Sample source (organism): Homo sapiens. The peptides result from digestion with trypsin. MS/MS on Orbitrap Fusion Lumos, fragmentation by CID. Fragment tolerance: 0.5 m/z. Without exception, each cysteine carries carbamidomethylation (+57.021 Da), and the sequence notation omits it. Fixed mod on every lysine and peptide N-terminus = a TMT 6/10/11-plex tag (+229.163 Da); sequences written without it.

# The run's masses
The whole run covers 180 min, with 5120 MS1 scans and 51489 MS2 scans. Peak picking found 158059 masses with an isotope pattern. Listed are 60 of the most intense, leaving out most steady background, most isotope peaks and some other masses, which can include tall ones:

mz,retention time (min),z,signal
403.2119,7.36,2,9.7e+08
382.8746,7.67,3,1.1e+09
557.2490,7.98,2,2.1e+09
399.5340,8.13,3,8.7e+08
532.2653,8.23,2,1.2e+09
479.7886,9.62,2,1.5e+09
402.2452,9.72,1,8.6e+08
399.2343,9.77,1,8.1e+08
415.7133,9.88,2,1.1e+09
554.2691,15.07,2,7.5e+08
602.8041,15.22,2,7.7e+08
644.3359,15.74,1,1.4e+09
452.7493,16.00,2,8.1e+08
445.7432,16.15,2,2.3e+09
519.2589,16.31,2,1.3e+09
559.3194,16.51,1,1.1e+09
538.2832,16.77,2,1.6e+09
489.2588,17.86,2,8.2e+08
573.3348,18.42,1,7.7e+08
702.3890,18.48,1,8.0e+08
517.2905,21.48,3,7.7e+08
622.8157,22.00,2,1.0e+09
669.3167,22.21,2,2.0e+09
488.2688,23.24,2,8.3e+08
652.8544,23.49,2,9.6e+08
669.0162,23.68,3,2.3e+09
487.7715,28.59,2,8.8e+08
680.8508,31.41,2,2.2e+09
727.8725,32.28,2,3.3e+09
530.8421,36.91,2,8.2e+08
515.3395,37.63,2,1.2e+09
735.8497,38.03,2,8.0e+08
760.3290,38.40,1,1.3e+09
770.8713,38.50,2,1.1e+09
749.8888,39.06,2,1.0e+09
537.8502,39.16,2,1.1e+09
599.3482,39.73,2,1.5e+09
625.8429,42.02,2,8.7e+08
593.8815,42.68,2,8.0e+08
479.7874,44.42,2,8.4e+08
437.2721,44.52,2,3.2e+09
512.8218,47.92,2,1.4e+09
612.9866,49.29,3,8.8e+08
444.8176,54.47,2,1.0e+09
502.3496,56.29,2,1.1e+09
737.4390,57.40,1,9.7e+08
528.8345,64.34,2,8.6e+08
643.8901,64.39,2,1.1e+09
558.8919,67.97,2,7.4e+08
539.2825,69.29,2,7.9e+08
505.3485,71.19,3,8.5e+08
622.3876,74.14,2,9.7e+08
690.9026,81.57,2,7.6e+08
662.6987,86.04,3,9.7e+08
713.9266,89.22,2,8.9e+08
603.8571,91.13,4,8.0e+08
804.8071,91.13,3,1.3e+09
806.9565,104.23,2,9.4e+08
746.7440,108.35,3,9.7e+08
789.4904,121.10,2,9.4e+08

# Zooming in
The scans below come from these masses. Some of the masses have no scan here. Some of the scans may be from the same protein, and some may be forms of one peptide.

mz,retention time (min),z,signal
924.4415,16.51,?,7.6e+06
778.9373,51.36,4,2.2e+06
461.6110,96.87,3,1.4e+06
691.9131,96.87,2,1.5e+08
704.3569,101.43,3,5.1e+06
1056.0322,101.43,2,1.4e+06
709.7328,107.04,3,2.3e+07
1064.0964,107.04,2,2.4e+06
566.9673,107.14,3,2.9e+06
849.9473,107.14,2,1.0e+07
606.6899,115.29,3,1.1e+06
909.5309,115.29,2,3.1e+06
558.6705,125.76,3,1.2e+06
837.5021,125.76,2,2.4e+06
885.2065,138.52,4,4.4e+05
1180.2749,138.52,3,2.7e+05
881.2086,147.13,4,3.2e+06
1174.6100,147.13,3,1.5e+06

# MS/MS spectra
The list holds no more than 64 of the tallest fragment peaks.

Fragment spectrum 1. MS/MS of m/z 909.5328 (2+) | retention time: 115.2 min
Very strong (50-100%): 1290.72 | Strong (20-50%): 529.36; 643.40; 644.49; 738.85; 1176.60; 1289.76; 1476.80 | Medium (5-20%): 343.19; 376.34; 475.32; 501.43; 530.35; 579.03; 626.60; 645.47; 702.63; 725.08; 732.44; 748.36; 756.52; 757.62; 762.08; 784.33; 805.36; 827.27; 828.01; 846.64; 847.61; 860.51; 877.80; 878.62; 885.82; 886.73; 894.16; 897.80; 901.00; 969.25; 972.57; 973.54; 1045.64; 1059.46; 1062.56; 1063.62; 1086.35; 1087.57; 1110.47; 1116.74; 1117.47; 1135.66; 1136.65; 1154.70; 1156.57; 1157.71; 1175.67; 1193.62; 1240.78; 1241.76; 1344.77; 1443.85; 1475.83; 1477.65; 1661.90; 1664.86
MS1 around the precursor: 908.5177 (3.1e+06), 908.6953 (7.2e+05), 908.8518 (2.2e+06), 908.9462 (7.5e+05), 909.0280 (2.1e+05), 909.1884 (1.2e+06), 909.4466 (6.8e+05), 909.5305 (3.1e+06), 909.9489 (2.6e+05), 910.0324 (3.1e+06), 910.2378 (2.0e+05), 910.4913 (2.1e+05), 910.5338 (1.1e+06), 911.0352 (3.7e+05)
Ion assignments: 376.34 [y1+ +K] | 475.32 [y2+ +V] | 643.40 [y4+ +PA] | 756.52 [y5+ +L] | 972.57 [y7+ +SE] | 1135.66 [y8+ +Y] | 1289.76 [y10+ +PG] | 1475.83 [y11+ +W] | 343.19 [b1+ +I] | 529.36 [b2+ +W] | 846.64 [b5+ +PGY] | 1062.56 [b7+ +SE] | 1175.67 [b8+ +L] | 501.43 [a2+] | 530.35 [b2+ M+1] | 757.62 [y5+ M+1]
Best match: IWPGYSELPAVK, firm
From: Cyclin-dependent kinase 11B (CDK11B, P21127)

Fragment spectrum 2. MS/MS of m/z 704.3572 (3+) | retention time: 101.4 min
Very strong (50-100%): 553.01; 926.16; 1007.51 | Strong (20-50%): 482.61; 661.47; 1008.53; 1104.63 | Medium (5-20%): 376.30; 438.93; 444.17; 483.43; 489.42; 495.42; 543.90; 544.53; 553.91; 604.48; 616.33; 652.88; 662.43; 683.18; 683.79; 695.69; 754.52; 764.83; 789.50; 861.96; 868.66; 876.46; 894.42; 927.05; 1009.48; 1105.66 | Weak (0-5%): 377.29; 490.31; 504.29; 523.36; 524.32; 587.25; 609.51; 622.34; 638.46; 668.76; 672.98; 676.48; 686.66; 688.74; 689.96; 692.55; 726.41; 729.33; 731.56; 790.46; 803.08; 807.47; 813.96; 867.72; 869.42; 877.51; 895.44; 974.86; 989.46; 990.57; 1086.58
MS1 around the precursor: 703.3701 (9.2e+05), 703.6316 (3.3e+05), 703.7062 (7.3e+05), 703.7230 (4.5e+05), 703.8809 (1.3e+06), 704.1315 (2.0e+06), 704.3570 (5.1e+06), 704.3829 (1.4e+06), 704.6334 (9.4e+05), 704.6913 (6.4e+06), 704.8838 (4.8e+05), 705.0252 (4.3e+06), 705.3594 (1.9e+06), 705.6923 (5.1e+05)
Ion assignments: 376.30 [y1+ +K] | 489.42 [y2+ +L] | 604.48 [y3+ +D] | 661.47 [y4+ +G] | 789.50 [y5+ +Q] | 609.51 [y9++] | 676.48 [b4+] | 807.47 [b5+ +M] | 894.42 [b6+ +S] | 868.66 [b14++] | 495.42 [b7-H2O++ or y7-H2O++] | 543.90 [b8-H2O++ or y8-H2O++] | 553.01 [y8++ or b8++] | 1007.51 [b7+ or y7+] | 1104.63 [y8+ or b8+] | 377.29 [y1+ M+1] | 662.43 [y4+ M+1] | 790.46 [y5+ M+1] | 895.44 [b6+ M+1]
Best match: MEADMSIPSMQGDLK, firm
From: Protein AHNAK2 (AHNAK2, Q8IVF2)

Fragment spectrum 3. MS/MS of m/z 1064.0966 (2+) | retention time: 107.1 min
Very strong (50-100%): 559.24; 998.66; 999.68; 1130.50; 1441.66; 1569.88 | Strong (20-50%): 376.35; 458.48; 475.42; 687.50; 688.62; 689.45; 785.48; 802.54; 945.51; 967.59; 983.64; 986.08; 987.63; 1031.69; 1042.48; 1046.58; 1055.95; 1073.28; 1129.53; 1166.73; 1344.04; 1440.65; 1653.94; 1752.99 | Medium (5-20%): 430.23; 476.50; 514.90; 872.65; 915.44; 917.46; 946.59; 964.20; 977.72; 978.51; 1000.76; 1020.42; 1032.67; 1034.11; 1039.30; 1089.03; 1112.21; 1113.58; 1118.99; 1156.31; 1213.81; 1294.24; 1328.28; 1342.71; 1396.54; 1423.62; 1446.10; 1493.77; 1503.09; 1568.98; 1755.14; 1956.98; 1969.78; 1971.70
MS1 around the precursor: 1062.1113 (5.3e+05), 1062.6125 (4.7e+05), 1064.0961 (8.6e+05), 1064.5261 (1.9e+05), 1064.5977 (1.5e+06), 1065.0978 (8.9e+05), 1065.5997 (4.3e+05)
Ion assignments: 376.35 [y1+ +K] | 475.42 [y2+ +V] | 687.50 [y4+ +LV] | 802.54 [y5+ +D] | 998.66 [y7+ +PV] | 1342.71 [y10+ +CLA] | 1568.98 [y12+ +PE] | 559.24 [b3+ +NNT] | 785.48 [b5+ +PE] | 945.51 [b6+ +C] | 1129.53 [b8+ +LA] | 1440.65 [b11+ +PVD] | 1423.62 [b11-NH3+] | 430.23 [a2+] | 917.46 [a6+] | 458.48 [b2+ or y2-NH3+] | 1055.95 [precursor-NH3++] | 946.59 [b6+ M+1] | 999.68 [y7+ M+1]
Best match: NNTPECLAPVDLVVK, firm
From: Abasic site processing protein HMCES (HMCES, Q96FZ2)

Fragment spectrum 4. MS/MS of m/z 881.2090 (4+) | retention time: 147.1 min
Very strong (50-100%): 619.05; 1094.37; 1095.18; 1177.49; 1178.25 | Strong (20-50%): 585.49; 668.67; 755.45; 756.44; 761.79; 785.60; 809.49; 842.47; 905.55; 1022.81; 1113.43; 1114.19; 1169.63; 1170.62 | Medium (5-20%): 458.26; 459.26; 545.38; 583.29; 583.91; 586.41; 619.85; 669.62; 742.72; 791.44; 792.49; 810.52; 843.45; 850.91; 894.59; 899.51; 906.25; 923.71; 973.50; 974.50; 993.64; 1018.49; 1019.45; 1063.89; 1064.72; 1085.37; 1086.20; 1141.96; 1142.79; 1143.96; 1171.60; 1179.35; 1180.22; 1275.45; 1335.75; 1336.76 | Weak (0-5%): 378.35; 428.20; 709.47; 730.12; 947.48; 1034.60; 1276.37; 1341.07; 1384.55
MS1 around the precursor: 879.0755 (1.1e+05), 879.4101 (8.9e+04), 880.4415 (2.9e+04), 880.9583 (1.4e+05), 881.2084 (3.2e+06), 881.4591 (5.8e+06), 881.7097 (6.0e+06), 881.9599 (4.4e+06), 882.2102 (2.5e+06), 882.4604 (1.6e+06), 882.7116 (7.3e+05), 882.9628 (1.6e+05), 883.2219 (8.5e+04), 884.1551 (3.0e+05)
Ion assignments: 458.26 [y4+] | 545.38 [y5+ +S] | 755.45 [y7+ +PL] | 378.35 [y7++] | 842.47 [y8+ +S] | 973.50 [y9+ +M] | 1169.63 [y11+ +PV] | 585.49 [y11++] | 1094.37 [y22++] | 1143.96 [y23++ +V] | 809.49 [b5+] | 1034.60 [b7+ +PQ] | 583.29 [b8++ +M] | 619.05 [b9++ +A] | 1335.75 [b10+ +V] | 1063.89 [b18++] | 1113.43 [b19++ +V] | 1141.96 [b20++ +G] | 1177.49 [b21++ +A] | 1275.45 [b23++ +PV] | 791.44 [b5-H2O+] | 459.26 [y4+ M+1] | 756.44 [y7+ M+1] | 792.49 [b5-H2O+ M+1] | 810.52 [b5+ M+1] | 843.45 [y8+ M+1] | 974.50 [y9+ M+1] | 1170.62 [y11+ M+1] | 1336.76 [b10+ M+1]
Best match: FVFSVPQMAVPEGDLHAAVGAPVMSPLSPGER, firm
From: Protein AHNAK2 (AHNAK2, Q8IVF2)

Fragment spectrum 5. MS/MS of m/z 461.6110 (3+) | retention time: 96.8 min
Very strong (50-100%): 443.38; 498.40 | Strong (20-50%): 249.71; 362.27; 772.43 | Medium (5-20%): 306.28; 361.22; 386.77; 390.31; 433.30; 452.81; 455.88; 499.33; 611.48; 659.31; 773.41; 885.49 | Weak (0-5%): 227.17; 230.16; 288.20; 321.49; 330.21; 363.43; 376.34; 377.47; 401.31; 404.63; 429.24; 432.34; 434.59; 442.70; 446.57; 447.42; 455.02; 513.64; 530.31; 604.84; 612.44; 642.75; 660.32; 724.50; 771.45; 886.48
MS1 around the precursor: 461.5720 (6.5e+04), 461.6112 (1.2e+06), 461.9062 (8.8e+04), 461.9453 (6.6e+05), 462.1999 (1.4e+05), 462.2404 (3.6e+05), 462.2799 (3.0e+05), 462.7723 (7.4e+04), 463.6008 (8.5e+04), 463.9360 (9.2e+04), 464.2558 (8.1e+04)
Ion assignments: 401.31 [y3+ +ILR] | 498.40 [y4+ +P] | 249.71 [y4++] | 611.48 [y5+ +L] | 306.28 [y5++] | 724.50 [y6+ +L] | 659.31 [b4+] | 330.21 [b4++] | 772.43 [b5+ +L] | 386.77 [b5++] | 885.49 [b6+ +L] | 443.38 [b6++] | 499.33 [y4+ M+1] | 612.44 [y5+ M+1] | 660.32 [b4+ M+1] | 773.41 [b5+ M+1] | 886.48 [b6+ M+1]
Best match: ENGELLPILR, firm
From: Glutaredoxin-3 (GLRX3, O76003)

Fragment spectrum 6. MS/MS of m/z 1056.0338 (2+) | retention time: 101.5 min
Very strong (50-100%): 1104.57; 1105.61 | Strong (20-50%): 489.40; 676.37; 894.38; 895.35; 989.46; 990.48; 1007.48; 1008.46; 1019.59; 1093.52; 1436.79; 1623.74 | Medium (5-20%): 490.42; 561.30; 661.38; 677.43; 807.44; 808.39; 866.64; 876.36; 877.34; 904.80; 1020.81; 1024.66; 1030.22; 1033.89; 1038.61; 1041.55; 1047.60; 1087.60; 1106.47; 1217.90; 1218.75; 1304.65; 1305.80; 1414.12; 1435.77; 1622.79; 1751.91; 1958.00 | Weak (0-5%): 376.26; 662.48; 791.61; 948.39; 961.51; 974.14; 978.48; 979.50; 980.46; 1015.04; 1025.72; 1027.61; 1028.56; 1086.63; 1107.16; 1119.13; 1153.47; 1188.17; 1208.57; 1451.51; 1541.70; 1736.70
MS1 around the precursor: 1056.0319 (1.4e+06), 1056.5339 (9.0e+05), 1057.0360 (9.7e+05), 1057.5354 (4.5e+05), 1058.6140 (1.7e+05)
Same neutral mass as scan 2, at another charge and at about the same time. The peaks in common include that scan's b4+, b5+, b6+, y1+, y2+ and y4+.
Ion assignments: 376.26 [y1+ +K] | 489.40 [y2+ +L] | 661.38 [y4+ +GD] | 1217.90 [y9+] | 1435.77 [y11+ +MS] | 561.30 [b3+ +MEA] | 676.37 [b4+ +D] | 807.44 [b5+ +M] | 894.38 [b6+ +S] | 1622.79 [b13+] | 1087.60 [y8-NH3+] | 876.36 [b6-H2O+] | 989.46 [b7-H2O+] | 979.50 [a7+] | 1007.48 [y7+ or b7+] | 1104.57 [y8+ or b8+] | 677.43 [b4+ M+1] | 808.39 [b5+ M+1] | 877.34 [b6-H2O+ M+1] | 895.35 [b6+ M+1] | 990.48 [b7-H2O+ M+1]
Best match: MEADMSIPSMQGDLK, firm
From: Protein AHNAK2 (AHNAK2, Q8IVF2)

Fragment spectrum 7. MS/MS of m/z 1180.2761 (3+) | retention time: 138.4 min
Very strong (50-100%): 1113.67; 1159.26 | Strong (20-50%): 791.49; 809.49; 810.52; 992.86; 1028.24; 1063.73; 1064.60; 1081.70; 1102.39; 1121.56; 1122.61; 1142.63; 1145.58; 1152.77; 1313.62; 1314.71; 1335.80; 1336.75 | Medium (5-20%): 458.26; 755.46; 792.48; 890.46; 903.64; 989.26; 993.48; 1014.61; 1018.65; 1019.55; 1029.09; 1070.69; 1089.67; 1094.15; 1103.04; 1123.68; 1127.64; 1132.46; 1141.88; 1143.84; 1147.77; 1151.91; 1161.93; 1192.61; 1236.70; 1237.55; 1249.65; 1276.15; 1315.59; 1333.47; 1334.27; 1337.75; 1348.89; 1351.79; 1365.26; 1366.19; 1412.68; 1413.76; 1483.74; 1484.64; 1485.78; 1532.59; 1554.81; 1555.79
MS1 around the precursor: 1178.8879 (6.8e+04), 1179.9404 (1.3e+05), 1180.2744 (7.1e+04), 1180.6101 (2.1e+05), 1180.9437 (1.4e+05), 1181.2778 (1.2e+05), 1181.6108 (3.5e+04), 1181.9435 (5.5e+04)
Ion assignments: 458.26 [y4+] | 755.46 [y7+ +PLS] | 1313.62 [y13+] | 1412.68 [y14+ +V] | 1483.74 [y15+ +A] | 1554.81 [y16+ +A] | 1102.39 [y22++] | 1151.91 [y23++ +V] | 1365.26 [y27++] | 809.49 [b5+] | 1236.70 [b9+] | 1335.80 [b10+ +V] | 992.86 [b16++] | 1028.24 [b17++ +A] | 1063.73 [b18++ +A] | 1141.88 [b20++ +VG] | 1348.89 [b24++] | 791.49 [b5-H2O+] | 989.26 [y20++ or y9+] | 792.48 [b5-H2O+ M+1] | 1314.71 [y13+ M+1] | 1413.76 [y14+ M+1] | 1484.64 [y15+ M+1] | 1555.79 [y16+ M+1]
Best match: FVFSVPQMAVPEGDLHAAVGAPVM[Oxidation]SPLSPGER picked at isotope +1, good
From: Protein AHNAK2 (AHNAK2, Q8IVF2)

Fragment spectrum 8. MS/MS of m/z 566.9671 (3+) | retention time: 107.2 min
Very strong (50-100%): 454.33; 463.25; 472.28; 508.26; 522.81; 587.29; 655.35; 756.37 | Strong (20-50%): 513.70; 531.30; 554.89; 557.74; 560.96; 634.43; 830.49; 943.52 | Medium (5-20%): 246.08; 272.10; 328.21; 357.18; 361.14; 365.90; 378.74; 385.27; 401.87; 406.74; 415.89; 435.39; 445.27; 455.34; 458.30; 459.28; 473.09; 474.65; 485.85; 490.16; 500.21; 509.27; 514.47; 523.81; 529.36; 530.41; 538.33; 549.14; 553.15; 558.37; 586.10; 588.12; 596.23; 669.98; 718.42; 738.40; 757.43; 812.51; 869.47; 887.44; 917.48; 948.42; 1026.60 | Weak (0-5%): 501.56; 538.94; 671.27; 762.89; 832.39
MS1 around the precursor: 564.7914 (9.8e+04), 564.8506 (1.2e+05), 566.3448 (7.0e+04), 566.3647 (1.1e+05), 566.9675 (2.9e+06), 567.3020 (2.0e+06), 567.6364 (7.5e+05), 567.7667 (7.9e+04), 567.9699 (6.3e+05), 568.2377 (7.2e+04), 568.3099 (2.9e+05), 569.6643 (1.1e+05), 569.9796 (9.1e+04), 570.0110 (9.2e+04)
Ion assignments: 246.08 [y2+ +AR] | 361.14 [y3+ +D] | 508.26 [y4+ +F] | 655.35 [y5+ +F] | 328.21 [y5++] | 756.37 [y6+ +T] | 378.74 [y6++] | 869.47 [y7+ +I] | 435.39 [y7++] | 485.85 [y8++ +T] | 830.49 [b5+] | 415.89 [b5++] | 943.52 [b6+ +I] | 472.28 [b6++] | 522.81 [b7++ +T] | 596.23 [b8++ +F] | 762.89 [b11++ +FDA] | 490.16 [y4-H2O+] | 738.40 [y6-H2O+] | 454.33 [b2-NH3+] | 812.51 [b5-H2O+] | 463.25 [b6-H2O++] | 1026.60 [b7-H2O+] | 513.70 [b7-H2O++] | 587.29 [b8-H2O++] | 718.42 [b10-H2O++] | 669.98 [b9++ or y11-H2O++] | 560.96 [precursor-H2O+++] | 455.34 [b2-NH3+ M+1] | 509.27 [y4+ M+1] | 757.43 [y6+ M+1]
Best match: LQEETITFFDAR, firm
From: Protein AHNAK2 (AHNAK2, Q8IVF2)

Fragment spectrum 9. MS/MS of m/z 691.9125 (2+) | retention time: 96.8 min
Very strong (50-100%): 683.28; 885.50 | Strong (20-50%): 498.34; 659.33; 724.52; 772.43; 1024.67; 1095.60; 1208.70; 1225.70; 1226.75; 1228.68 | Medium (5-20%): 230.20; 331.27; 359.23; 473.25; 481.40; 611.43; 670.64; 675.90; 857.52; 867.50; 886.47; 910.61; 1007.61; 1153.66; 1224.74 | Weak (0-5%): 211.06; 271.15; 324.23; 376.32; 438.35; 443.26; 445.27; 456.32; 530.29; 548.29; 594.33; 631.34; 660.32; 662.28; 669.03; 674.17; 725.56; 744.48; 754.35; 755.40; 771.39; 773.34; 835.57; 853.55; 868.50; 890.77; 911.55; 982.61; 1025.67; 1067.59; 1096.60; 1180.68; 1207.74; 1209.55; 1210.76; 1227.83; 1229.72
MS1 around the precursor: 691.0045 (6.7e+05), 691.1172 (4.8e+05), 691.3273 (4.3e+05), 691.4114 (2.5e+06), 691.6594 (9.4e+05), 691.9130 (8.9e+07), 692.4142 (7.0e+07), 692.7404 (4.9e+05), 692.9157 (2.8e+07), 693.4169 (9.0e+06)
The same neutral mass as scan 5, at another charge and at about the same time. Recurring here: scan 5's b4+, b5+, b6+, y4+, y5+ and y6+.
Ion assignments: 498.34 [y4+] | 611.43 [y5+ +L] | 724.52 [y6+ +L] | 853.55 [y7+ +E] | 910.61 [y8+ +G] | 1024.67 [y9+ +N] | 359.23 [b1+ +E] | 473.25 [b2+ +N] | 530.29 [b3+ +G] | 659.33 [b4+ +E] | 772.43 [b5+ +L] | 885.50 [b6+ +L] | 982.61 [b7+ +P] | 1095.60 [b8+ +I] | 1208.70 [b9+ +L] | 271.15 [y2-NH3+] | 481.40 [y4-NH3+] | 594.33 [y5-NH3+] | 835.57 [y7-H2O+] | 1007.61 [y9-NH3+] | 456.32 [b2-NH3+] | 867.50 [b6-H2O+] | 331.27 [a1+] | 445.27 [a2+] | 631.34 [a4+] | 744.48 [a5+] | 857.52 [a6+] | 1067.59 [a8+] | 1180.68 [a9+] | 683.28 [precursor-H2O++] | 660.32 [b4+ M+1] | 725.56 [y6+ M+1] | 773.34 [b5+ M+1] | 886.47 [b6+ M+1] | 911.55 [y8+ M+1] | 1025.67 [y9+ M+1] | 1096.60 [b8+ M+1] | 1209.55 [b9+ M+1]
Best match: ENGELLPILR, firm
From: Glutaredoxin-3 (GLRX3, O76003)

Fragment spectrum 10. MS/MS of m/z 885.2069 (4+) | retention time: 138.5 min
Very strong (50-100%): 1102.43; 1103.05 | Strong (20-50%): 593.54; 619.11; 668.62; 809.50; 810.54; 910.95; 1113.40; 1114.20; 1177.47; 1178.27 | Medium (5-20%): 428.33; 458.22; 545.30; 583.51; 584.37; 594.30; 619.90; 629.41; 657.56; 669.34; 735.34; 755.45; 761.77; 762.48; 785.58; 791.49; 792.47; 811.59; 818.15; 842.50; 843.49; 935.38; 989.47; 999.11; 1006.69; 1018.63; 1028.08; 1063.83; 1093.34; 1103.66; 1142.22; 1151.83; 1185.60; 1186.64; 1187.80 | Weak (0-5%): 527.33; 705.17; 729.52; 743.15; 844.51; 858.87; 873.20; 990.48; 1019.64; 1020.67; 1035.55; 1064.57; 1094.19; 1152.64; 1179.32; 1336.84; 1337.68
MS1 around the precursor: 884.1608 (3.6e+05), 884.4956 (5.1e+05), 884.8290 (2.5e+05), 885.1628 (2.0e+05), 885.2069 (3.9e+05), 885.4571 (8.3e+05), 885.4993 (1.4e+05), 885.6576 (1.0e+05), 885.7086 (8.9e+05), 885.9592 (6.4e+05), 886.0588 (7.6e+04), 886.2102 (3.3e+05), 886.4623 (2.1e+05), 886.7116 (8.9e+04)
Against scan 4, the neutral mass is about 15.99 Da heavier. The peaks in common include that scan's b9++, b18++, b19++, b21++, y4+, y5+, y7+ and y8+. Moved by the same mass, divided by the ion's charge: scan 4's y9+ to 989.47, y11+ to 1185.60, y11++ to 593.54, y22++ to 1102.43, y23++ to 1151.83.
Ion assignments: 458.22 [y4+] | 545.30 [y5+ +S] | 755.45 [y7+ +PL] | 842.50 [y8+ +S] | 989.47 [y9+ +M[Oxidation]] | 1185.60 [y11+ +PV] | 593.54 [y11++] | 657.56 [y13++ +GA] | 1102.43 [y22++] | 735.34 [y22+++] | 1151.83 [y23++ +V] | 910.95 [y27+++] | 809.50 [b5+] | 583.51 [b8++ +PQM] | 619.11 [b9++ +A] | 668.62 [b10++ +V] | 1028.08 [b17++] | 1063.83 [b18++ +A] | 1113.40 [b19++ +V] | 1177.47 [b21++ +GA] | 527.33 [y5-H2O+] | 791.49 [b5-H2O+] | 792.47 [b5-H2O+ M+1] | 810.54 [b5+ M+1] | 843.49 [y8+ M+1] | 990.48 [y9+ M+1] | 1186.64 [y11+ M+1]
Best match: FVFSVPQMAVPEGDLHAAVGAPVM[Oxidation]SPLSPGER, good
From: Protein AHNAK2 (AHNAK2, Q8IVF2)

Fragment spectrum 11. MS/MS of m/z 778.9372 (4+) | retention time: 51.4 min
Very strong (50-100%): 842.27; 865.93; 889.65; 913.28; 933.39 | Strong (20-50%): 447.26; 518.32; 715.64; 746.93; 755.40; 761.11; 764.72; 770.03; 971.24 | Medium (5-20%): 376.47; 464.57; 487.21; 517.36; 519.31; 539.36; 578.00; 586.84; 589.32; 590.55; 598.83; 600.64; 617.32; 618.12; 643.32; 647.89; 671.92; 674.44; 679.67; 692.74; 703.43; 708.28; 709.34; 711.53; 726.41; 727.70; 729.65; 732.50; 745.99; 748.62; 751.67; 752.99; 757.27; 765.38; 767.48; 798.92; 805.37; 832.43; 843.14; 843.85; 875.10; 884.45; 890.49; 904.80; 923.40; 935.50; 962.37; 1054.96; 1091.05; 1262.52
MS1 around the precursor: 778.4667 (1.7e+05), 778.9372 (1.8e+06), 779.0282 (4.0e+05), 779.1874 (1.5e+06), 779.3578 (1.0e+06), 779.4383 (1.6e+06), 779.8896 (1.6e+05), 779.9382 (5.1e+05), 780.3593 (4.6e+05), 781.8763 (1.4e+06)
Ion assignments: 447.26 [y2+ +AK] | 518.32 [y3+ +A] | 589.32 [y4+ +A] | 832.43 [y7+ +GGE] | 933.39 [y8+ +T] | 586.84 [y11++ +PAA] | 671.92 [b9++] | 935.50 [b14++] | 971.24 [b15++ +A] | 647.89 [b15+++] | 1054.96 [b17++ +PA] | 1091.05 [b18++ +A] | 761.11 [b19+++ +T] | 842.27 [b22+++ +GGE] | 865.93 [b23+++ +A] | 889.65 [b24+++ +A] | 913.28 [b25+++ +A] | 726.41 [b6-NH3+] | 519.31 [y3+ M+1]
Best match: DRGGAGKLEVAQTQAPAATGGEAAAK, firm
From: Protein AHNAK2 (AHNAK2, Q8IVF2)

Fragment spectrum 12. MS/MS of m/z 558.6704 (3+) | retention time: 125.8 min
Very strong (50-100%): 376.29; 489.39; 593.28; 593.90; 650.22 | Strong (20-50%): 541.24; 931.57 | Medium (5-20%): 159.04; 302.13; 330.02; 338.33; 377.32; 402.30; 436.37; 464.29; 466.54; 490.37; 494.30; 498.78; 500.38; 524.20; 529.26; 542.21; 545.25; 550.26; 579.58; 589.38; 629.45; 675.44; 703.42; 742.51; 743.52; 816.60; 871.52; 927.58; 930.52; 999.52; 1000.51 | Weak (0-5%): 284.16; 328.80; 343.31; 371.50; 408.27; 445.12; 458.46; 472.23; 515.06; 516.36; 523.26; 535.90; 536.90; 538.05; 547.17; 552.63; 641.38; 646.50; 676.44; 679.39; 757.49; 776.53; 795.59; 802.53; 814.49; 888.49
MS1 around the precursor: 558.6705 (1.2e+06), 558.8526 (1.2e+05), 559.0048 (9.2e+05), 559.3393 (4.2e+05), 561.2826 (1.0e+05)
Ion assignments: 376.29 [y1+ +K] | 489.39 [y2+ +L] | 675.44 [y3+ +W] | 402.30 [y4++ +Q] | 523.26 [y6++ +LE] | 516.36 [b4+] | 629.45 [b5+ +L] | 742.51 [b6+ +L] | 871.52 [b7+ +E] | 436.37 [b7++] | 999.52 [b8+ +Q] | 500.38 [b8++] | 593.28 [b9++ +W] | 650.22 [b10++ +L] | 159.04 [imm. W] | 377.32 [y1+ M+1] | 490.37 [y2+ M+1] | 676.44 [y3+ M+1] | 743.52 [b6+ M+1]
Best match: GTAGLLEQWLK, firm
From: Abasic site processing protein HMCES (HMCES, Q96FZ2)

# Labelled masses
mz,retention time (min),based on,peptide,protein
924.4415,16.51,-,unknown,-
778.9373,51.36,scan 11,DRGGAGKLEVAQTQAPAATGGEAAAK,AHNAK2
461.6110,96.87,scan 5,ENGELLPILR,GLRX3
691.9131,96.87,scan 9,ENGELLPILR,GLRX3
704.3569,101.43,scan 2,MEADMSIPSMQGDLK,AHNAK2
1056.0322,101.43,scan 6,MEADMSIPSMQGDLK,AHNAK2
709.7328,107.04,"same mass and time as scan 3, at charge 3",NNTPECLAPVDLVVK,HMCES
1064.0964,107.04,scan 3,NNTPECLAPVDLVVK,HMCES
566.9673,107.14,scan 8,LQEETITFFDAR,AHNAK2
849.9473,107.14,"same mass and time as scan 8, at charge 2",LQEETITFFDAR,AHNAK2
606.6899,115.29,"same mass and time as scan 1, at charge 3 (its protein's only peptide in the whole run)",IWPGYSELPAVK,CDK11B (rests on one peptide)
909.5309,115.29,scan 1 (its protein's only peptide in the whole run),IWPGYSELPAVK,CDK11B (rests on one peptide)
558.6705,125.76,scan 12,GTAGLLEQWLK,HMCES
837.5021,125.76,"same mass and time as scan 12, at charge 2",GTAGLLEQWLK,HMCES
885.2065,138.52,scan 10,FVFSVPQMAVPEGDLHAAVGAPVM[Oxidation]SPLSPGER,AHNAK2
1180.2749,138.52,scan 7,FVFSVPQMAVPEGDLHAAVGAPVM[Oxidation]SPLSPGER picked at isotope +1,AHNAK2
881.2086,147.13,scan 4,FVFSVPQMAVPEGDLHAAVGAPVMSPLSPGER,AHNAK2
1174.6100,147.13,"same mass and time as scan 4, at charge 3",FVFSVPQMAVPEGDLHAAVGAPVMSPLSPGER,AHNAK2

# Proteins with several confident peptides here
- Scans 2, 4, 6, 7, 8, 10 and 11: 4 peptides of Protein AHNAK2 (AHNAK2, Q8IVF2). These scans cover residues 4493-4507, 4870-4901, 5206-5231 and 5726-5737 of its 5795 residues.
- Scans 3 and 12: 2 peptides of Abasic site processing protein HMCES (HMCES, Q96FZ2). These scans cover residues 261-275 and 329-339 of its 354 residues.